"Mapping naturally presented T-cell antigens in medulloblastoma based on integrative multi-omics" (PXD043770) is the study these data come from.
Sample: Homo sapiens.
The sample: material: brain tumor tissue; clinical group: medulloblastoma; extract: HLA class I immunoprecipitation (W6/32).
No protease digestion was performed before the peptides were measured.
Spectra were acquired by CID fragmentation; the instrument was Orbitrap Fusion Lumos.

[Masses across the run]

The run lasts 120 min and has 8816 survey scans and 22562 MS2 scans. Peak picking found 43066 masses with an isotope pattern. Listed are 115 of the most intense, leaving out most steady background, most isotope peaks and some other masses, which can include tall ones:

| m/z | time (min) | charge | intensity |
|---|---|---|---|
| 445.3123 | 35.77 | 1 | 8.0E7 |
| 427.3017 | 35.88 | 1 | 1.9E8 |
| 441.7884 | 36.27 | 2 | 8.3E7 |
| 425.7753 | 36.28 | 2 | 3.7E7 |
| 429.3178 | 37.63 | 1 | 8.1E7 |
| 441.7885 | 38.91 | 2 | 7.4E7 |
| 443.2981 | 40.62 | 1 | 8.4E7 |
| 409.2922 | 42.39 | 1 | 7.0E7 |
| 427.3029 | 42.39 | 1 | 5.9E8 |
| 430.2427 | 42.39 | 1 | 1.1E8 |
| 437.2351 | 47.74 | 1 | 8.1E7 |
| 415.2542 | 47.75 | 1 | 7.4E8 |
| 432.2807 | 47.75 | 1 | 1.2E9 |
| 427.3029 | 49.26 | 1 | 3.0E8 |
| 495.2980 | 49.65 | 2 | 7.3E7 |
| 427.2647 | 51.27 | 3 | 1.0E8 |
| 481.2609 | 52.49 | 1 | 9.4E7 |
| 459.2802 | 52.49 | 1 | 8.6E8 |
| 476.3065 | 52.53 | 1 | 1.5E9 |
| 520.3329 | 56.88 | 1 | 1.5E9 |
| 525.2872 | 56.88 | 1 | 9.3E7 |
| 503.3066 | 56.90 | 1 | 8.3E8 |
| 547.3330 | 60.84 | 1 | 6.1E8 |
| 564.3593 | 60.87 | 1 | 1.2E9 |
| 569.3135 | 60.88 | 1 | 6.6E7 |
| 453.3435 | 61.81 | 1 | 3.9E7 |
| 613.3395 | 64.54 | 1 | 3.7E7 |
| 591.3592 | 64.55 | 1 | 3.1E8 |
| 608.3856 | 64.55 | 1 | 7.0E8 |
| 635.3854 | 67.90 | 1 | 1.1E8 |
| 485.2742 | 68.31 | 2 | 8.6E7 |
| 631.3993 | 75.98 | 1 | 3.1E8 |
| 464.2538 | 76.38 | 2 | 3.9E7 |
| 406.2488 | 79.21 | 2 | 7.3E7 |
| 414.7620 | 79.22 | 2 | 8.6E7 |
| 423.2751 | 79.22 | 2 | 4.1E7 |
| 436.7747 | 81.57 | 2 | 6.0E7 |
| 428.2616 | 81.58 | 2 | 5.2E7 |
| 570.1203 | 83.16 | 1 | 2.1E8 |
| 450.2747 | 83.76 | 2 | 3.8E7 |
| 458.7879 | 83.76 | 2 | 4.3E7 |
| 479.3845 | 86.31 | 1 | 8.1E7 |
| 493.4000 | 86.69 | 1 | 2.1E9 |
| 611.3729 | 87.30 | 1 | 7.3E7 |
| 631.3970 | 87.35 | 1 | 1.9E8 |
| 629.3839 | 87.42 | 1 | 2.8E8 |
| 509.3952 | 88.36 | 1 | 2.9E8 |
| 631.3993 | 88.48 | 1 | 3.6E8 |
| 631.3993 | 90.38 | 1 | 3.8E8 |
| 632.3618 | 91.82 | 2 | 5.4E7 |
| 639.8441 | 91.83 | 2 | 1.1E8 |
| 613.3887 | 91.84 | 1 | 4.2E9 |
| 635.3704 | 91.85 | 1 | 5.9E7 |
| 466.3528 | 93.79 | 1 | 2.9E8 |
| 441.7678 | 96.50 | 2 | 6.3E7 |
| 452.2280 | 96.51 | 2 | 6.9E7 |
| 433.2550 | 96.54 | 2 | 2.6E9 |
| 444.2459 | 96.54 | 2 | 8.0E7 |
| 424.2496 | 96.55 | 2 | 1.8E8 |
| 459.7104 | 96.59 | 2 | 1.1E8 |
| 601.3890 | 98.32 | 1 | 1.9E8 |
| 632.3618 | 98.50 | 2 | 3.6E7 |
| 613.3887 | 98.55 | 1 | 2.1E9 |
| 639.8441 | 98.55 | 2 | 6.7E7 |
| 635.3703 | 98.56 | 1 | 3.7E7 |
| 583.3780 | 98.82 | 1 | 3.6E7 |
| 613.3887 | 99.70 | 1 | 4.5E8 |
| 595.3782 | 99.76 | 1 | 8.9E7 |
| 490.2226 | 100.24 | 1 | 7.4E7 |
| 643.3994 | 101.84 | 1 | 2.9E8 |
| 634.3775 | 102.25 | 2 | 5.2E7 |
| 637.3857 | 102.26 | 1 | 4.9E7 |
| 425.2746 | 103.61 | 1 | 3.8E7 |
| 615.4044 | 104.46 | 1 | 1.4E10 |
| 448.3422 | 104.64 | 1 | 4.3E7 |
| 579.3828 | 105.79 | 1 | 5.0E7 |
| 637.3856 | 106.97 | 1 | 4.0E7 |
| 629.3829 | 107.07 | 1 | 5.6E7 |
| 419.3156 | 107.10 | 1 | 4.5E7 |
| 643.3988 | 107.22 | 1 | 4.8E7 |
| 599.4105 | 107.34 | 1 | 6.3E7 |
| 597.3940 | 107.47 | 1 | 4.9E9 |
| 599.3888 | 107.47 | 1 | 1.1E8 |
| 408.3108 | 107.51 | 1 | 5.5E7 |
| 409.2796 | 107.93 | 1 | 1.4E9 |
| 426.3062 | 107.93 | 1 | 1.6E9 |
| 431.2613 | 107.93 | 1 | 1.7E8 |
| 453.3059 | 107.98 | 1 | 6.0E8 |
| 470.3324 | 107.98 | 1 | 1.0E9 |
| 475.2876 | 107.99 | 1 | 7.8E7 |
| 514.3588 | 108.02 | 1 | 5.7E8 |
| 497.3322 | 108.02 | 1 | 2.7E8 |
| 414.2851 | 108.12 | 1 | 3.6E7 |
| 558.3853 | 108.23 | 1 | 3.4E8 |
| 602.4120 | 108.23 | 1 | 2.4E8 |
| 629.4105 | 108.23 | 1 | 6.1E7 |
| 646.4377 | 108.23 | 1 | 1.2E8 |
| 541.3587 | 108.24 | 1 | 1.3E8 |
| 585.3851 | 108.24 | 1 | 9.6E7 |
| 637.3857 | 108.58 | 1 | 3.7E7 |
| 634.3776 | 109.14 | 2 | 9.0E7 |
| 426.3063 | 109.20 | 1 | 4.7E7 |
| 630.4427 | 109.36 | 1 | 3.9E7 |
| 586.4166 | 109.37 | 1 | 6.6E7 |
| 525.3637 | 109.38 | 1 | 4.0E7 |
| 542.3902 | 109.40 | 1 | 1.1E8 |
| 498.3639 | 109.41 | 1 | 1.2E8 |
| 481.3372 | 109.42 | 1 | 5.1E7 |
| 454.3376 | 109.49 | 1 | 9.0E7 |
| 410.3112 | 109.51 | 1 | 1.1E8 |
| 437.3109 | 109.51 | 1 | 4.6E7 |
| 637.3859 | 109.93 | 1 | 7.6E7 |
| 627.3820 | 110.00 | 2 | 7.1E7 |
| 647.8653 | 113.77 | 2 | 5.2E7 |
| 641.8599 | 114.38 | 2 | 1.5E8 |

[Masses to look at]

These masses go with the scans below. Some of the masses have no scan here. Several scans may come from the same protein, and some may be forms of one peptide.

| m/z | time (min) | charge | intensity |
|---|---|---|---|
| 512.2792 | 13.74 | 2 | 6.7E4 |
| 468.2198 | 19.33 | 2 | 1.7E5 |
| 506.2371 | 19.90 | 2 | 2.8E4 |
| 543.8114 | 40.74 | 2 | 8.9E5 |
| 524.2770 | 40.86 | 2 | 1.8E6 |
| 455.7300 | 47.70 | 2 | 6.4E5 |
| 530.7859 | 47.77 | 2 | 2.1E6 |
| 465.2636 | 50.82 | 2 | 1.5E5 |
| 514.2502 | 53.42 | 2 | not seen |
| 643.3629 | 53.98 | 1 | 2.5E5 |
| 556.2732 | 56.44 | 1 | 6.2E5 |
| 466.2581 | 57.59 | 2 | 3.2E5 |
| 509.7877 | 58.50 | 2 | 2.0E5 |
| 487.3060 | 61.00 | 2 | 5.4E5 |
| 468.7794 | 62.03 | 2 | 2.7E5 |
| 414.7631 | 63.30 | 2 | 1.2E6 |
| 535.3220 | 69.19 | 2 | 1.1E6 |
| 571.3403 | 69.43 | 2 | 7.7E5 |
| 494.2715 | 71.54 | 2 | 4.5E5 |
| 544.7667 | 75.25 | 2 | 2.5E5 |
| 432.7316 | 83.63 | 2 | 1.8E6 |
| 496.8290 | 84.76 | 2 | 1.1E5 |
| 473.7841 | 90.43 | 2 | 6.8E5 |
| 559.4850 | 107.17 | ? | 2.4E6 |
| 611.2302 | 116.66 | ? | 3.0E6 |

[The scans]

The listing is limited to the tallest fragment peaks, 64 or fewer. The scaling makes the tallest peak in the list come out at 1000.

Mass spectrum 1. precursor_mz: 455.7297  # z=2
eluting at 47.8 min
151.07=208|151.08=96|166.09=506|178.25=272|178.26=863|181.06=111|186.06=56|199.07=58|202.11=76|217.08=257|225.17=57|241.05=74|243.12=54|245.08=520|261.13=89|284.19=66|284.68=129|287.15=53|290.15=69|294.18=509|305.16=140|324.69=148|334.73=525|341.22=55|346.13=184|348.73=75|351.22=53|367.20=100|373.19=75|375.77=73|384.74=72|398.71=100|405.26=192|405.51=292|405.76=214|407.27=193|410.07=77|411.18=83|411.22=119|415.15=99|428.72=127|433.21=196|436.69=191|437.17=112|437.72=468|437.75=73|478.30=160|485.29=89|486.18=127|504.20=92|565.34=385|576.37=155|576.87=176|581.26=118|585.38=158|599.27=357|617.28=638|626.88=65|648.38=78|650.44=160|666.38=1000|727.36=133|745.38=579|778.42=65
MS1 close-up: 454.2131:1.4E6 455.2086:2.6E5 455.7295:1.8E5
Candidate: DETSALKF (prob. 99%)
Source protein: Integrin alpha-4 (ITGA4, P13612)
Fragment ions:
166.09,y1
217.08,a2
245.08,b2
294.18,y2
324.69,y6-H2O 2+
346.13,b3
373.19,b7 2+
407.27,y3
415.15,b4-H2O
478.30,y4
486.18,b5-H2O
504.20,b5
565.34,y5
599.27,b6-H2O
617.28,b6
648.38,y6-H2O
666.38,y6
727.36,b7-H2O
745.38,b7

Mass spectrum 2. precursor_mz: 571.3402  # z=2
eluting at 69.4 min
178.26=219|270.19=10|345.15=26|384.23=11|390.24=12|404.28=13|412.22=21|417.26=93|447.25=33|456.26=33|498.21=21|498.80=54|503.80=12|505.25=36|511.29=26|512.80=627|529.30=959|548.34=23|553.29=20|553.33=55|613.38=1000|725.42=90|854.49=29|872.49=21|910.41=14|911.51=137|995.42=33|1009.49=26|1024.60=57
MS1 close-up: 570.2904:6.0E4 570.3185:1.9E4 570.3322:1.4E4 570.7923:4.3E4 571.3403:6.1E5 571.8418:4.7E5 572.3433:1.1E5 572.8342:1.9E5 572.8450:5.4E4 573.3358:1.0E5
Candidate: RLFPVPGSGLV (prob. 99%)
Source protein: Lysosome-associated membrane glycoprotein 2 (LAMP2, P13473)
Fragment ions:
270.19,b2
412.22,internal-PGSGL
417.26,b3
447.25,b9-H2O 2+
456.26,b9 2+
503.80,b10-H2O 2+
511.29,y6-H2O
512.80,b10 2+
529.30,y6
613.38,b5
725.42,y8
854.49,b8
872.49,y9
911.51,b9
1024.60,b10

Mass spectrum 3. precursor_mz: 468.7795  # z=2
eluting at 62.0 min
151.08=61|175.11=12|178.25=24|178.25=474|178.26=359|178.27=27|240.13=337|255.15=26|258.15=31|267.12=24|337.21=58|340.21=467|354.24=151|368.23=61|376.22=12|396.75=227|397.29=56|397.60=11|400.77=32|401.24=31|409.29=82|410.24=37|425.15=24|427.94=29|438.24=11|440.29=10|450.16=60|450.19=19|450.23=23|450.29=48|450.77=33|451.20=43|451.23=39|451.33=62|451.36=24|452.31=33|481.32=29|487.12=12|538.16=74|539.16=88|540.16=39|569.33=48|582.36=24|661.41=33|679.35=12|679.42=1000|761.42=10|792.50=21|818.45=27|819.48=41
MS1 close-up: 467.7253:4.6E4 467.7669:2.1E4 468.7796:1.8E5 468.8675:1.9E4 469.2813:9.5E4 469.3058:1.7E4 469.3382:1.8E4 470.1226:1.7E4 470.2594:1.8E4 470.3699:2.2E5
Candidate: GSLPTILHV (prob. 99%)
Source protein: Dedicator of cytokinesis protein 4 (DOCK4, Q8N1I0)
Fragment ions:
240.13,b3-H2O
255.15,y2
258.15,b3
340.21,y6 2+
368.23,y3
396.75,y7 2+
401.24,b8-H2O 2+
410.24,b8 2+
438.24,b5-H2O
481.32,y4
569.33,b6
582.36,y5
661.41,y6-H2O
679.42,y6
792.50,y7
819.48,b8

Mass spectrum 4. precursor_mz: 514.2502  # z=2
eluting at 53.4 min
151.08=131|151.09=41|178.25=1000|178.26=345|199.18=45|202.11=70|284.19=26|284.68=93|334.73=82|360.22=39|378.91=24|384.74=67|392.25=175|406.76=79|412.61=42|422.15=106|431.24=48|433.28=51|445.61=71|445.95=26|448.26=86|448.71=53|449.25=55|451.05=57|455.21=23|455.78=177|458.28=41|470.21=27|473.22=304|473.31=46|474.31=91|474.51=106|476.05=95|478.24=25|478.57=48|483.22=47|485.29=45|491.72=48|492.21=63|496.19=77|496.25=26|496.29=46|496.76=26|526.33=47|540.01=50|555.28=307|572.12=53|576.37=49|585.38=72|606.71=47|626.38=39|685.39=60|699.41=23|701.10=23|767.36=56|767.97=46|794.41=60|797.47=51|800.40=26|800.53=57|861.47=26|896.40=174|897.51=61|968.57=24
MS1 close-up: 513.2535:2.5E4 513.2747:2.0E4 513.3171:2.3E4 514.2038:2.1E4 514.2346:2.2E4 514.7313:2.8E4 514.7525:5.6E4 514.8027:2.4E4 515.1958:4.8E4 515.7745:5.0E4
Candidate: PELTNPDEL (prob. 65%)
Source protein: Zinc finger MIZ domain-containing protein 1 (ZMIZ1, Q9ULJ6) (or a close relative), if the peptide is right
Fragment ions:
455.21,y4-H2O
473.22,y4
555.28,b5
767.36,b7
896.40,b8

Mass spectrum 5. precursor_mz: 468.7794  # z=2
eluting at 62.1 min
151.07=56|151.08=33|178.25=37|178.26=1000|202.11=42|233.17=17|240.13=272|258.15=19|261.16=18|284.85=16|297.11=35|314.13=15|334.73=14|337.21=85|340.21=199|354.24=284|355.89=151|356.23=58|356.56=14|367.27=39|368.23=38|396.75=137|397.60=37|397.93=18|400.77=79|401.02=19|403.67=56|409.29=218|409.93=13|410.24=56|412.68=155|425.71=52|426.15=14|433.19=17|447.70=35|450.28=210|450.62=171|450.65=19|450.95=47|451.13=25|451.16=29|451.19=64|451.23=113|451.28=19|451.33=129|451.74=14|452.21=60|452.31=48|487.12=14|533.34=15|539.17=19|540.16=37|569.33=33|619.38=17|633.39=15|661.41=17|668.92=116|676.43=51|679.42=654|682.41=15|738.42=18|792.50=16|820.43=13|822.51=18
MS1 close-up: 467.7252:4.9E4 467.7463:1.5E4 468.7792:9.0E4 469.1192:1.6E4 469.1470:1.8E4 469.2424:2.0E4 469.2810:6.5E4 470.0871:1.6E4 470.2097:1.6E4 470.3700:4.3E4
Same precursor as scan 3 and at about the same time. Recurring here: scan 3's b3, b6, b8 2+, y3, y6, y6 2+, y7 and y7 2+.
Candidate: GSLPTILHV (prob. 99%)
Source protein: Dedicator of cytokinesis protein 4 (DOCK4, Q8N1I0)
Fragment ions:
240.13,b3-H2O
258.15,b3
340.21,y6 2+
368.23,y3
396.75,y7 2+
410.24,b8 2+
569.33,b6
661.41,y6-H2O
679.42,y6
682.41,b7
792.50,y7

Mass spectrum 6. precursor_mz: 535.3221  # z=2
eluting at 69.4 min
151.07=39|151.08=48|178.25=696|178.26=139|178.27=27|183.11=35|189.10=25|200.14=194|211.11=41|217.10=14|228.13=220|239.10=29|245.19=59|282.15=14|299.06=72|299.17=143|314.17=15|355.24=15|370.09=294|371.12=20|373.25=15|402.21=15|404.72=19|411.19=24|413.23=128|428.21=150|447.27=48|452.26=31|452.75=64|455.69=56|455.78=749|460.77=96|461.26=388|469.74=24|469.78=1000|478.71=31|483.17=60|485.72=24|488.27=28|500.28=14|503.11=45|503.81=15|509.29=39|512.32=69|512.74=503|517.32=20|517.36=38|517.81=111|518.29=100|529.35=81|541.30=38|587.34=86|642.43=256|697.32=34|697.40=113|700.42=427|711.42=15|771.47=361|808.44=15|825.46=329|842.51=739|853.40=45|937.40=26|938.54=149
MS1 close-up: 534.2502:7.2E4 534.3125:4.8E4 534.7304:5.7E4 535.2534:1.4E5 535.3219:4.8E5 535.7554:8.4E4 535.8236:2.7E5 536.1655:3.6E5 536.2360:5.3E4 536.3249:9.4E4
Candidate: NLAELRQLL (prob. 99%)
Source protein: Phosphatidylinositol 3-kinase regulatory subunit alpha (PIK3R1, P27986)
Fragment ions:
200.14,a2
211.11,b2-NH3
228.13,b2
245.19,y2
282.15,b3-NH3
299.17,b3
314.17,internal-LAE
355.24,y3-H2O
373.25,y3
404.72,b7-NH3 2+
411.19,b4-NH3
413.23,b7 2+
428.21,b4
460.77,b8-H2O 2+
461.26,b8-NH3 2+
469.78,b8 2+
512.32,y4-NH3
529.35,y4
541.30,b5
642.43,y5
697.40,b6
771.47,y6
808.44,b7-NH3
825.46,b7
842.51,y7
938.54,b8

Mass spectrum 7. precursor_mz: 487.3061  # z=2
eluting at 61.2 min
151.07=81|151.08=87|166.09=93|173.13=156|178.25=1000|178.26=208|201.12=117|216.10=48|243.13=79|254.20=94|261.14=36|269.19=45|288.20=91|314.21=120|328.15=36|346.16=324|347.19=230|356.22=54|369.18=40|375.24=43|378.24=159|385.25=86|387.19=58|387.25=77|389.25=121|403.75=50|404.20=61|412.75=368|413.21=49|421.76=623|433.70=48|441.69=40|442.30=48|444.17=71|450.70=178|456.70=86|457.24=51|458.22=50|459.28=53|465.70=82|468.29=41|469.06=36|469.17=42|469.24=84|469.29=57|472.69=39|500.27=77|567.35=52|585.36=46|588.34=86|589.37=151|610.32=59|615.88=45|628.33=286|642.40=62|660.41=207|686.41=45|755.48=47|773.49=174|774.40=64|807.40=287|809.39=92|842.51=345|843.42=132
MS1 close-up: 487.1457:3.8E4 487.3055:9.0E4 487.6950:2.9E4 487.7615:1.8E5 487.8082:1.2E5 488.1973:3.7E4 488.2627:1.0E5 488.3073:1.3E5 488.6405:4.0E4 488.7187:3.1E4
Candidate: SLIATVTRL (prob. 99%)
Source protein: Dedicator of cytokinesis protein 4 (DOCK4, Q8N1I0)
Fragment ions:
173.13,a2
201.12,b2
288.20,y2
314.21,b3
378.24,y7-H2O 2+
385.25,b4
387.25,y7 2+
389.25,y3
412.75,b8-H2O 2+
421.76,b8 2+
468.29,b5-H2O
567.35,b6-H2O
585.36,b6
589.37,y5
642.40,y6-H2O
660.41,y6
686.41,b7
755.48,y7-H2O
773.49,y7
842.51,b8

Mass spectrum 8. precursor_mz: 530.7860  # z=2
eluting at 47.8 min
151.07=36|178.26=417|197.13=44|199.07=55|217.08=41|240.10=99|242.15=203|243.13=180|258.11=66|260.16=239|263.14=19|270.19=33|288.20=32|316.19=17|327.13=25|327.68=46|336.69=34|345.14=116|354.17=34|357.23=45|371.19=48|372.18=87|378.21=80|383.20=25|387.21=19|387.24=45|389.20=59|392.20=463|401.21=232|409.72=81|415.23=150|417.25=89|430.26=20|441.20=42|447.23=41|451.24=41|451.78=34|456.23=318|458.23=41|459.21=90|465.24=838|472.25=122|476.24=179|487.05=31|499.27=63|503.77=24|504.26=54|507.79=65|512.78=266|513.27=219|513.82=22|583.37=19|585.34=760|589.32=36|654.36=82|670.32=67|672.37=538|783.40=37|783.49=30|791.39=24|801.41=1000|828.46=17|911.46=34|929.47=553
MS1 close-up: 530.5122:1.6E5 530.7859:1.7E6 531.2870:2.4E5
Candidate: RLSDLSEQL (prob. 98%)
Source protein: A-kinase anchor protein 9 (AKAP9, Q99996)
Fragment ions:
199.07,internal-SE-H2O
217.08,internal-SE
240.10,internal-EQ-H2O
242.15,y2-H2O
243.13,y2-NH3
258.11,internal-EQ
260.16,y2
270.19,b2
327.13,internal-SEQ-H2O
327.68,b6-H2O 2+
336.69,b6 2+
345.14,internal-SEQ
357.23,b3
371.19,y3-H2O
372.18,y3-NH3
389.20,y3
392.20,b7-H2O 2+
401.21,b7 2+
456.23,b8-H2O 2+
458.23,y4-H2O
459.21,y4-NH3
465.24,b8 2+
472.25,b4
476.24,y4
585.34,b5
589.32,y5
654.36,b6-H2O
672.37,b6
783.40,b7-H2O
791.39,y7
801.41,b7
911.46,b8-H2O
929.47,b8

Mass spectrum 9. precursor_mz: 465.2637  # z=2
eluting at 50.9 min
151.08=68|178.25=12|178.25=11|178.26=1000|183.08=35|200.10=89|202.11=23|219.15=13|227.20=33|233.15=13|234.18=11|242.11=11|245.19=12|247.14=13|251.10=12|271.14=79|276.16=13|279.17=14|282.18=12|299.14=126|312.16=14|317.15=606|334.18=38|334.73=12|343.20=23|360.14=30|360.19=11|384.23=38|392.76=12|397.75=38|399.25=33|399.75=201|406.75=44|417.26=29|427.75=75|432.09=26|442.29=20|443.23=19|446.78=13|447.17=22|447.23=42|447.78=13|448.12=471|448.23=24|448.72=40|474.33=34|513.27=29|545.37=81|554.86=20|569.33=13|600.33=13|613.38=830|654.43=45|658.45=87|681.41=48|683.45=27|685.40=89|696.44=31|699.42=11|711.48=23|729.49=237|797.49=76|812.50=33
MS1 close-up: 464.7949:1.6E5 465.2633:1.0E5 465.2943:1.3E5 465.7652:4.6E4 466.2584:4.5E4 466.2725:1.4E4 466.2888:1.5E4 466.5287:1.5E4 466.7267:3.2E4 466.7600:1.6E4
Compared with scan 2, this peptide measures about 212.15 Da lighter. The peaks in common include that scan's b3 and b5. Shifted by that mass: that scan's y6 to 317.15 (y4 here), y8 to 513.27 (y6 here).
Candidate: RLFPVPGSG (prob. 95%)
Source protein: Lysosome-associated membrane glycoprotein 2 (LAMP2, P13473)
Fragment ions:
242.11,internal-PGS
299.14,y4-H2O
317.15,y4
399.25,b3-H2O
417.26,b3
427.75,b8 2+
513.27,y6
613.38,b5
Probably co-isolated: AQALAKLTI, 2+, precursor 464.79. Ions: b2 200.10, y2 233.15, b3 271.14, b4 384.23, y4 474.33, y5 545.37, y6 658.45, b7 696.44, y7 729.49, b8 797.49

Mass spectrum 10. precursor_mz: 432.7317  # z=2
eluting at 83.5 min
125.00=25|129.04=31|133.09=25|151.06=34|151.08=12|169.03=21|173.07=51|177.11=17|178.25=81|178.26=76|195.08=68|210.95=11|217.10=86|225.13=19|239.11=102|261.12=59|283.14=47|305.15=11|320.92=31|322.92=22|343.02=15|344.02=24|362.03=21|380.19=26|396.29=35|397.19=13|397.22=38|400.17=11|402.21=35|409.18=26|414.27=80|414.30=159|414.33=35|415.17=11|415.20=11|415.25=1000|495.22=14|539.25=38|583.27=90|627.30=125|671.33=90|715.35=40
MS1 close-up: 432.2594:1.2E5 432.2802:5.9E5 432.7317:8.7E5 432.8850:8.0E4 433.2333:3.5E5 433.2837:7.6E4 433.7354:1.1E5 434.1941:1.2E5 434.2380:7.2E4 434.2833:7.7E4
Candidate: no peptide assigned

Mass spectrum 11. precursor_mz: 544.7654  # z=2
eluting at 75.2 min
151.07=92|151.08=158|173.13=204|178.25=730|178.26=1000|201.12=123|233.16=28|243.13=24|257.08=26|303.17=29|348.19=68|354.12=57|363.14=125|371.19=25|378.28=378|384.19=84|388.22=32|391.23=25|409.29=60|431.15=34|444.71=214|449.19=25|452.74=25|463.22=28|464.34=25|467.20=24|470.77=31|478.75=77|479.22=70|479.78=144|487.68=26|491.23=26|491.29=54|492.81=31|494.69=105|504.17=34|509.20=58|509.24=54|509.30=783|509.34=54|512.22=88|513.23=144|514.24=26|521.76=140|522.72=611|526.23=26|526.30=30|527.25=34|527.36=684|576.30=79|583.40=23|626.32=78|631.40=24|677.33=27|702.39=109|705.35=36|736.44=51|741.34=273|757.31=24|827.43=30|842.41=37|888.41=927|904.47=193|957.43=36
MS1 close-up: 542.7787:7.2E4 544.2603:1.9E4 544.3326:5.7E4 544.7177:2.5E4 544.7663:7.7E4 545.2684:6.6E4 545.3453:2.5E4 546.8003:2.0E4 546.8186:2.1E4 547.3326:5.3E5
Candidate: SLFDLEHDL (prob. 99%)
Source protein: Histone acetyltransferase p300 (EP300, Q09472)
Fragment ions:
173.13,a2
201.12,b2
348.19,b3
384.19,y3
444.71,y7 2+
463.22,b4
479.22,b8 2+
513.23,y4
576.30,b5
626.32,y5
705.35,b6
741.34,y6
842.41,b7
888.41,y7
957.43,b8

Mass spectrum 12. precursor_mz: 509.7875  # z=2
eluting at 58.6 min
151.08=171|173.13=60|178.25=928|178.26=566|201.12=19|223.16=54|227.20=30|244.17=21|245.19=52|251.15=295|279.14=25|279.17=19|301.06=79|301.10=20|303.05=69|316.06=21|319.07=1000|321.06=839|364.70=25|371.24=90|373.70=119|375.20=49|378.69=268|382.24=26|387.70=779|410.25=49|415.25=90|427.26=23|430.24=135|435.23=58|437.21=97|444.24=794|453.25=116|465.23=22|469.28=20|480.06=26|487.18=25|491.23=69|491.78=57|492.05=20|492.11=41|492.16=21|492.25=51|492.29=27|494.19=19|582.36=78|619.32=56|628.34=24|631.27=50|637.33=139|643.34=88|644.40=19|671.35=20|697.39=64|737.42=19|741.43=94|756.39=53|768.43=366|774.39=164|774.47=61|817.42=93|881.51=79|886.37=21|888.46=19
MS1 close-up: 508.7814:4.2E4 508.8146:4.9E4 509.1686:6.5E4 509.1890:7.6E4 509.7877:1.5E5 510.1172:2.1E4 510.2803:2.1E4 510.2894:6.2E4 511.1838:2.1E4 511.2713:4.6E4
Candidate: HLADLSHLI (prob. 99%)
Source protein: Beta-citrylglutamate synthase B (RIMKLB, Q9ULI2)
Fragment ions:
223.16,a2
245.19,y2
251.15,b2
378.69,b7-H2O 2+
382.24,y3
387.70,b7 2+
435.23,b8-H2O 2+
437.21,b4
444.24,b8 2+
469.28,y4
582.36,y5
619.32,b6-H2O
637.33,b6
697.39,y6
756.39,b7-H2O
768.43,y7
774.39,b7
881.51,y8

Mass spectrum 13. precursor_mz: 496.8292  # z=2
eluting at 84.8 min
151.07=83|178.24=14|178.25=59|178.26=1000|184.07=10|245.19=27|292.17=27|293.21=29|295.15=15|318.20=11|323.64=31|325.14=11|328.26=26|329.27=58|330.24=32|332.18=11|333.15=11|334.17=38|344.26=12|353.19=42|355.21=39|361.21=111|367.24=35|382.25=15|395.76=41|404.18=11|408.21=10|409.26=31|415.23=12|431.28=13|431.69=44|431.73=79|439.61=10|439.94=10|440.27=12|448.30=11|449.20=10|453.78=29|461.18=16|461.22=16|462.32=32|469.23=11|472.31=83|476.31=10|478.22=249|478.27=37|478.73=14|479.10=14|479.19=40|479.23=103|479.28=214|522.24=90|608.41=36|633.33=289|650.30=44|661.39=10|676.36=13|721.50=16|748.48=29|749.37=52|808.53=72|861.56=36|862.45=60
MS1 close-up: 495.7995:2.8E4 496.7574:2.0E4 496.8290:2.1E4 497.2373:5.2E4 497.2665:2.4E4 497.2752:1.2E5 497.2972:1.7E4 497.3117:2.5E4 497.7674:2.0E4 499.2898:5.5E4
Candidate: ALSIILHLI (prob. 90%)
Source protein: Protein fem-1 homolog C (FEM1C, Q96JP0)
Fragment ions:
245.19,y2
367.24,b4-H2O
382.25,y3
395.76,y7-H2O 2+
431.28,b8 2+
608.41,y5
721.50,y6
748.48,b7
808.53,y7
861.56,b8

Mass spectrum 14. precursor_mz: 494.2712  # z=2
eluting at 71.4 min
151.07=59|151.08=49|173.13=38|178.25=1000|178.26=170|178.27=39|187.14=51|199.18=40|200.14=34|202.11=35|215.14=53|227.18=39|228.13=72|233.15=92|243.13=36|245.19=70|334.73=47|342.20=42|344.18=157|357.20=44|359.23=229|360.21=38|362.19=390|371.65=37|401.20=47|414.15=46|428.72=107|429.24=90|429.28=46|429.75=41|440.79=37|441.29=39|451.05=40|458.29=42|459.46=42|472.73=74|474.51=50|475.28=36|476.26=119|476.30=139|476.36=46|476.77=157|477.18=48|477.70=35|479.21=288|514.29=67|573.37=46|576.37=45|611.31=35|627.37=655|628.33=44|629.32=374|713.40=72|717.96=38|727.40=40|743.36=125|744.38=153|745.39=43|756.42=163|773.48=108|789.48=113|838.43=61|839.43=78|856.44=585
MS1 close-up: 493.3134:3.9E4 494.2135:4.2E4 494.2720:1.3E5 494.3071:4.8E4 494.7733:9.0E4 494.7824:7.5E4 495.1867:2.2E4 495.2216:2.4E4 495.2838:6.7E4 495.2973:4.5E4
Candidate: IEESGLNIL (prob. 45%); else ALSEDINLI (prob. 35%)
Fragment ions for the first candidate:
215.14,a2
227.18,y2-H2O
243.13,b2
245.19,y2
342.20,y3-NH3
344.18,a3
359.23,y3
611.31,b6-H2O
629.32,b6
727.40,y7-H2O
743.36,b7
838.43,b8-H2O
856.44,b8

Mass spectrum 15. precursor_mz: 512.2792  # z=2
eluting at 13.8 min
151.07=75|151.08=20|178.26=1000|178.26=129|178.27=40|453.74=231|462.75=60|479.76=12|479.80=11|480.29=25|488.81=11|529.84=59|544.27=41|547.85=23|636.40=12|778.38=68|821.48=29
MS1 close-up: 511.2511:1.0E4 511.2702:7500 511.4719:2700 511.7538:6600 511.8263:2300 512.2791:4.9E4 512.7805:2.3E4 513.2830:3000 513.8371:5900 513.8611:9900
Candidate: AMNARPHKV (prob. 99%)
Source protein: Heterogeneous nuclear ribonucleoprotein A1 (HNRNPA1, P09651) (or a close relative)
Fragment ions:
453.74,b8 2+
480.29,y4
544.27,b5
636.40,y5
778.38,b7
821.48,y7

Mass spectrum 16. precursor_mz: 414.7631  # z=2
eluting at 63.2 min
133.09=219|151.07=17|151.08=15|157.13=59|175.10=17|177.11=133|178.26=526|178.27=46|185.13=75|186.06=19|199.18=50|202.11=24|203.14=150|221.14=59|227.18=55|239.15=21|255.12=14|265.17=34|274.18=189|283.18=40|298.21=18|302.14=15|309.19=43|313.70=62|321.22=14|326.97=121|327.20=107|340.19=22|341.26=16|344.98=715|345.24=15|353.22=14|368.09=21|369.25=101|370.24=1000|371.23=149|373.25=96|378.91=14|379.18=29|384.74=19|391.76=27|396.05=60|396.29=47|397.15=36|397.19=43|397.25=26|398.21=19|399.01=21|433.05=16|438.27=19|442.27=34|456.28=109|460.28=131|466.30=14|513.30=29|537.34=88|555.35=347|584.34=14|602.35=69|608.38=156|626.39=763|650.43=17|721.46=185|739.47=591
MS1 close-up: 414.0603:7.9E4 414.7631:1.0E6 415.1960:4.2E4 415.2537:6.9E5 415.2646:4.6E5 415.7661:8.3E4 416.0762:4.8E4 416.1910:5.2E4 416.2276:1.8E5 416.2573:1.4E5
Candidate: LLAASVALA (prob. 99%)
Source protein: Neuronal pentraxin-2 (NPTX2, P47972)
Fragment ions:
185.13,y2-H2O
199.18,a2
203.14,y2
227.18,b2
274.18,y3
298.21,b3
341.26,a4
369.25,b4
371.23,internal-SVAL
373.25,y4
438.27,b5-H2O
442.27,y5-H2O
456.28,b5
460.28,y5
513.30,y6-H2O
537.34,b6-H2O
555.35,b6
584.34,y7-H2O
602.35,y7
608.38,b7-H2O
626.39,b7
721.46,b8-H2O
739.47,b8

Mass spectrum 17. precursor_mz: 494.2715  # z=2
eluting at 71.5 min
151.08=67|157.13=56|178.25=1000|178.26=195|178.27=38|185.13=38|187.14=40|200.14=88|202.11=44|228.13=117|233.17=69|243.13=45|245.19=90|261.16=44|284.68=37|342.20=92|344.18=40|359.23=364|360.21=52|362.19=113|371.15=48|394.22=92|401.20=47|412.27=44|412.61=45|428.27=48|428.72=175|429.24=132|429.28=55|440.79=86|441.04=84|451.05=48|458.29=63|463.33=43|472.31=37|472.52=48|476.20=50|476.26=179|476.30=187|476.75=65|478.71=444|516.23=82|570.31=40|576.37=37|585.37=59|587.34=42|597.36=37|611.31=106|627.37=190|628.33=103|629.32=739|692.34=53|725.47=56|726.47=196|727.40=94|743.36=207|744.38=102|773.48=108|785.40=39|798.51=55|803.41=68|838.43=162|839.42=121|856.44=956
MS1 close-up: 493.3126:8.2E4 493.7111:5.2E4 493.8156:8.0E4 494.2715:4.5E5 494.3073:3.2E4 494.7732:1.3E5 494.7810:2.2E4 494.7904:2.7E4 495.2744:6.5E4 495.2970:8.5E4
Candidate: ALSEDINLI (prob. 99%)
Source protein: Signal recognition particle receptor subunit alpha (SRPRA, P08240)
Fragment ions:
157.13,a2
185.13,b2
245.19,y2
342.20,y3-NH3
359.23,y3
401.20,b4
472.31,y4
516.23,b5
570.31,y5-NH3
587.34,y5
611.31,b6-H2O
629.32,b6
743.36,b7
785.40,y7-H2O
838.43,b8-H2O
839.42,b8-NH3
856.44,b8

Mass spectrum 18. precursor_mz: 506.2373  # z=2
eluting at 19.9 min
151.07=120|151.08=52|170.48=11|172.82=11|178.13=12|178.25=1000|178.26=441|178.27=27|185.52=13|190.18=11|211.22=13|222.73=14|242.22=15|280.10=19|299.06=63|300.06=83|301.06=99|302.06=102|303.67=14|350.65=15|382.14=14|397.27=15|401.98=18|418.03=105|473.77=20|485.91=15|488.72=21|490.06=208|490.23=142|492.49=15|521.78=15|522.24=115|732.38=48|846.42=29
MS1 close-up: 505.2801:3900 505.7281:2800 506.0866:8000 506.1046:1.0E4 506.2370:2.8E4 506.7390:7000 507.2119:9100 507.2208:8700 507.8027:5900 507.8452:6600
Candidate: AQHGQPLNM[Oxidation] (prob. 90%)
Source protein: Histone acetyltransferase p300 (EP300, Q09472)
Fragment ions:
280.10,y2
490.23,y4
522.24,b5
732.38,b7
846.42,b8

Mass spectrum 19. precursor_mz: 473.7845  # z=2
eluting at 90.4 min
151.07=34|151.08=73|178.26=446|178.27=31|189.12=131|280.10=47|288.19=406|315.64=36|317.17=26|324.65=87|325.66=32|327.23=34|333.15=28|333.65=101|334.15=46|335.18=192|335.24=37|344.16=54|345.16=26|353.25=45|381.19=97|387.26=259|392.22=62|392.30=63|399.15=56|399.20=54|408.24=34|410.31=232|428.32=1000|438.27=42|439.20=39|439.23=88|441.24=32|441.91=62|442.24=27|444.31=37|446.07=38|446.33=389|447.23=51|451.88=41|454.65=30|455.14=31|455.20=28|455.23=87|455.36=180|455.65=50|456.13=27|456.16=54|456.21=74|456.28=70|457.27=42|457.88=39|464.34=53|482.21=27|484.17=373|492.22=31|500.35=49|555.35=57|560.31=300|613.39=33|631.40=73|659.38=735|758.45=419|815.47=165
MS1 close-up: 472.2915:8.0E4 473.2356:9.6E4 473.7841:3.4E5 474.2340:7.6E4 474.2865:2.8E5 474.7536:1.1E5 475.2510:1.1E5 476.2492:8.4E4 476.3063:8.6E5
Candidate: FIADLVVGL (prob. 99%)
Source protein: Beta-enolase (ENO3, P13929) (or a close relative)
Fragment ions:
189.12,y2
288.19,y3
387.26,y4
447.23,b4
500.35,y5
560.31,b5
659.38,b6
758.45,b7
815.47,b8

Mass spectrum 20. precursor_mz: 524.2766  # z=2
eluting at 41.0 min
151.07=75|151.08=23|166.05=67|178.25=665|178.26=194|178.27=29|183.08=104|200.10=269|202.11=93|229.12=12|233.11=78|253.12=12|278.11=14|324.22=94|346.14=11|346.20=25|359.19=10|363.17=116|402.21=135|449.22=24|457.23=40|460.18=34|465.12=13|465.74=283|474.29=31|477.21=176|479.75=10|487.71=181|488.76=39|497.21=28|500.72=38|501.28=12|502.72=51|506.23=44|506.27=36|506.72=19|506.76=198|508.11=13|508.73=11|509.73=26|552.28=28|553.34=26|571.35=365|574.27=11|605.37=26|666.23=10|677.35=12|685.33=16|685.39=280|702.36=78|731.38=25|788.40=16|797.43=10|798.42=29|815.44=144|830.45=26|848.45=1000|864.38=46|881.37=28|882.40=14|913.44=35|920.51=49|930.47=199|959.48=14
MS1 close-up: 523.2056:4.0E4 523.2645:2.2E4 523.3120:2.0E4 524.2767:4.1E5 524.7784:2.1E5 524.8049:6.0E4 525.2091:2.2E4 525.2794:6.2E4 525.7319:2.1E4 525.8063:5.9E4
Candidate: AQYNPKLDV (prob. 99%)
Source protein: Phosphatidylinositol 3-kinase regulatory subunit alpha (PIK3R1, P27986) (or a close relative)
Fragment ions:
183.08,b2-NH3
200.10,b2
229.12,internal-LD
233.11,y2
278.11,internal-YN
346.14,b3-NH3
346.20,y3
363.17,b3
449.22,a4
457.23,b8-NH3 2+
460.18,b4-NH3
465.74,b8 2+
474.29,y4
477.21,b4
479.75,y8-H2O 2+
488.76,y8 2+
553.34,y5-H2O
571.35,y5
574.27,b5
685.33,b6-NH3
685.39,y6
702.36,b6
797.43,b7-H2O
798.42,b7-NH3
815.44,b7
830.45,y7-H2O
848.45,y7
913.44,b8-NH3
930.47,b8
959.48,y8-NH3

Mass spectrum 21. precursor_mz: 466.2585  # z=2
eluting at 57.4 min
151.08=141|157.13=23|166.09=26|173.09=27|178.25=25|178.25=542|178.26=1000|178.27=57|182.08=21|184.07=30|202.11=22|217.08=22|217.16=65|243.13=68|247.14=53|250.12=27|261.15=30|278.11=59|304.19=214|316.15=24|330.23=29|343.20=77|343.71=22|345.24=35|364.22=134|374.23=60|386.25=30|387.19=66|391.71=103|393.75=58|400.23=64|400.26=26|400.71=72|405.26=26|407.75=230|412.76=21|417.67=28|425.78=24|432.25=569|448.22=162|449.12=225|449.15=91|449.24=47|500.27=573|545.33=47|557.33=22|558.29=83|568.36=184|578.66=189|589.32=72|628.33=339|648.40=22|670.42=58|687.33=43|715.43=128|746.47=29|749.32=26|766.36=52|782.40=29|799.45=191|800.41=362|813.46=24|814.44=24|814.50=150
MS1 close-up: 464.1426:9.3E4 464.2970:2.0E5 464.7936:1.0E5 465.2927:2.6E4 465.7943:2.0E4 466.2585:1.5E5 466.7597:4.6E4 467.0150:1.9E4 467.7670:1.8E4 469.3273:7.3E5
Candidate: SEVALQTAL (prob. 99%)
Source protein: Protein furry homolog (FRY, Q5TBA9) (or a close relative)
Fragment ions:
217.08,b2
304.19,y3
316.15,b3
387.19,b4
432.25,y4
500.27,b5
545.33,y5
628.33,b6
782.40,b8-H2O
800.41,b8
Probably co-isolated: GLATSQELL, 2+, precursor 466.26. Ions: b4 343.20, y3 374.23, b6 558.29, y5 589.32, b7 687.33

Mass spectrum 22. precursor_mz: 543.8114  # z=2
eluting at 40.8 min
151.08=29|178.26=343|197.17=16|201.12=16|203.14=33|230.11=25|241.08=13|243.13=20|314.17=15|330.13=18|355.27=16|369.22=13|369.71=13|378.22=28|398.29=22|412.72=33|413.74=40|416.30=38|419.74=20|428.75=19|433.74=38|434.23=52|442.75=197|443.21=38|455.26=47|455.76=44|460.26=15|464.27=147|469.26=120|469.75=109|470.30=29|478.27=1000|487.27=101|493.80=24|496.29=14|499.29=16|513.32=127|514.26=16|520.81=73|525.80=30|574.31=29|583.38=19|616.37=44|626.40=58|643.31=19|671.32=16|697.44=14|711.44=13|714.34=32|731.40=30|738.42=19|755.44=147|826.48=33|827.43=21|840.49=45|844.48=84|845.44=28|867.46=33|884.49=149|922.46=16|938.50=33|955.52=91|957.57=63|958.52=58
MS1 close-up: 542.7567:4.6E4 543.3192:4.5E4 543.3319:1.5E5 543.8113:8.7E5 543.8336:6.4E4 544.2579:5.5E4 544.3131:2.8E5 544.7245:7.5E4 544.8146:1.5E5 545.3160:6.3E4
Candidate: KIRDIEEAI (prob. 98%)
Source protein: Protein wntless homolog (WLS, Q5T9L3)
Fragment ions:
203.14,y2
243.13,internal-IE
314.17,y3-H2O
330.13,internal-EEA
369.22,b6-H2O 2+
369.71,b6-NH3 2+
378.22,b6 2+
398.29,b3
433.74,b7-H2O 2+
434.23,b7-NH3 2+
442.75,b7 2+
443.21,y4-H2O
469.26,b8-H2O 2+
469.75,b8-NH3 2+
478.27,b8 2+
496.29,b4-NH3
513.32,b4
514.26,internal-RDIE
574.31,y5
626.40,b5
671.32,y6-H2O
738.42,b6-NH3
755.44,b6
827.43,y7-H2O
845.44,y7
867.46,b7-NH3
884.49,b7
938.50,b8-NH3
955.52,b8
958.52,y8
Probably co-isolated: KIIDIQEKV, 2+, precursor 543.33. Ions: b3 355.27, b4 470.30, b5 583.38, y5 616.37, b6 711.44, y6 731.40, b7 840.49, y7 844.48, y8 957.57

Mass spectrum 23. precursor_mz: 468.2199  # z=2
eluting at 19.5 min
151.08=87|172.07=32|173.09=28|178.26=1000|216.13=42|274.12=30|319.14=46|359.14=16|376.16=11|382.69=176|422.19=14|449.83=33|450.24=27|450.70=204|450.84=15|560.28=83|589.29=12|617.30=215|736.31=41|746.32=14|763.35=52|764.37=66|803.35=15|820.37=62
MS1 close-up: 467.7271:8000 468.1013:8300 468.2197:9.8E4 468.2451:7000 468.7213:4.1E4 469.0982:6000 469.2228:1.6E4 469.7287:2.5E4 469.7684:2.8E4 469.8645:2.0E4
Candidate: GNFGGRSSGP (prob. 99%)
Source protein: Heterogeneous nuclear ribonucleoprotein A1 (HNRNPA1, P09651) (or a close relative)
Fragment ions:
172.07,b2
173.09,y2
319.14,b3
359.14,b4-NH3
376.16,b4
382.69,y8 2+
560.28,y6
589.29,b6
617.30,y7
746.32,b8-NH3
763.35,b8
764.37,y8
803.35,b9-NH3
820.37,b9

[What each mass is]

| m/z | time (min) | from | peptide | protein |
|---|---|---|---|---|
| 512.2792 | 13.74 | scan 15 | AMNARPHKV | HNRNPA1 (or a close relative) |
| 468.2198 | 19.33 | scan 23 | GNFGGRSSGP | HNRNPA1 (or a close relative) |
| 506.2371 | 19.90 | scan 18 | AQHGQPLNM[Oxidation] | EP300 |
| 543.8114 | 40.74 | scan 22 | KIRDIEEAI | WLS |
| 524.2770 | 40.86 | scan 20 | AQYNPKLDV | PIK3R1 (or a close relative) |
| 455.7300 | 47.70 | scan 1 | DETSALKF | ITGA4 |
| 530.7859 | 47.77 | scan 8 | RLSDLSEQL | AKAP9 |
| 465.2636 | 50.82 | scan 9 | RLFPVPGSG | LAMP2 |
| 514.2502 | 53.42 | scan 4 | PELTNPDEL (uncertain) | ZMIZ1 (or a close relative), if the peptide is right |
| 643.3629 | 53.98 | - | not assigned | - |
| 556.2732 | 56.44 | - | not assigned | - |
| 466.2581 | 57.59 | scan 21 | SEVALQTAL | FRY (or a close relative) |
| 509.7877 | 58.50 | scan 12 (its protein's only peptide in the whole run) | HLADLSHLI | RIMKLB (rests on one peptide) |
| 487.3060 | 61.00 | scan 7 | SLIATVTRL | DOCK4 |
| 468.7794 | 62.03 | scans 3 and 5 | GSLPTILHV | DOCK4 |
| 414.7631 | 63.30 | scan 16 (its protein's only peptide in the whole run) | LLAASVALA | NPTX2 (rests on one peptide) |
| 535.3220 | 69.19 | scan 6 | NLAELRQLL | PIK3R1 |
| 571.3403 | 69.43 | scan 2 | RLFPVPGSGLV | LAMP2 |
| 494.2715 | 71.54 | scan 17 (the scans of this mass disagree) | ALSEDINLI | SRPRA |
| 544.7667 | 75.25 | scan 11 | SLFDLEHDL | EP300 |
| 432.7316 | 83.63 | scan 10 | not assigned | - |
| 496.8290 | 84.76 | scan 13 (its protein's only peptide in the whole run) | ALSIILHLI | FEM1C (rests on one peptide) |
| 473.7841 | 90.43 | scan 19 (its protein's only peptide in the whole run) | FIADLVVGL | ENO3 (or a close relative) (rests on one peptide) |
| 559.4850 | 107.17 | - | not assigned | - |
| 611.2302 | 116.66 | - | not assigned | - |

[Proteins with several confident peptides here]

- Scans 2 and 9: 2 peptides of Lysosome-associated membrane glycoprotein 2 (LAMP2, P13473). These scans cover residues 5-15 of its 410 residues.
- Scans 3, 5 and 7: 2 peptides of Dedicator of cytokinesis protein 4 (DOCK4, Q8N1I0). These scans cover residues 792-800 and 1150-1158 of its 1966 residues.
- Scans 6 and 20: 2 peptides of Phosphatidylinositol 3-kinase regulatory subunit alpha (PIK3R1, P27986). These scans cover residues 157-165 and 414-422 of its 724 residues. 1 of the peptides could also come from a close relative.
- Scans 11 and 18: 2 peptides of Histone acetyltransferase p300 (EP300, Q09472). These scans cover residues 35-43 and 2019-2027 of its 2414 residues.
- Scans 15 and 23: 2 peptides of Heterogeneous nuclear ribonucleoprotein A1 (HNRNPA1, P09651). These scans cover residues 71-79 and 331-340 of its 372 residues. Each could also come from a close relative.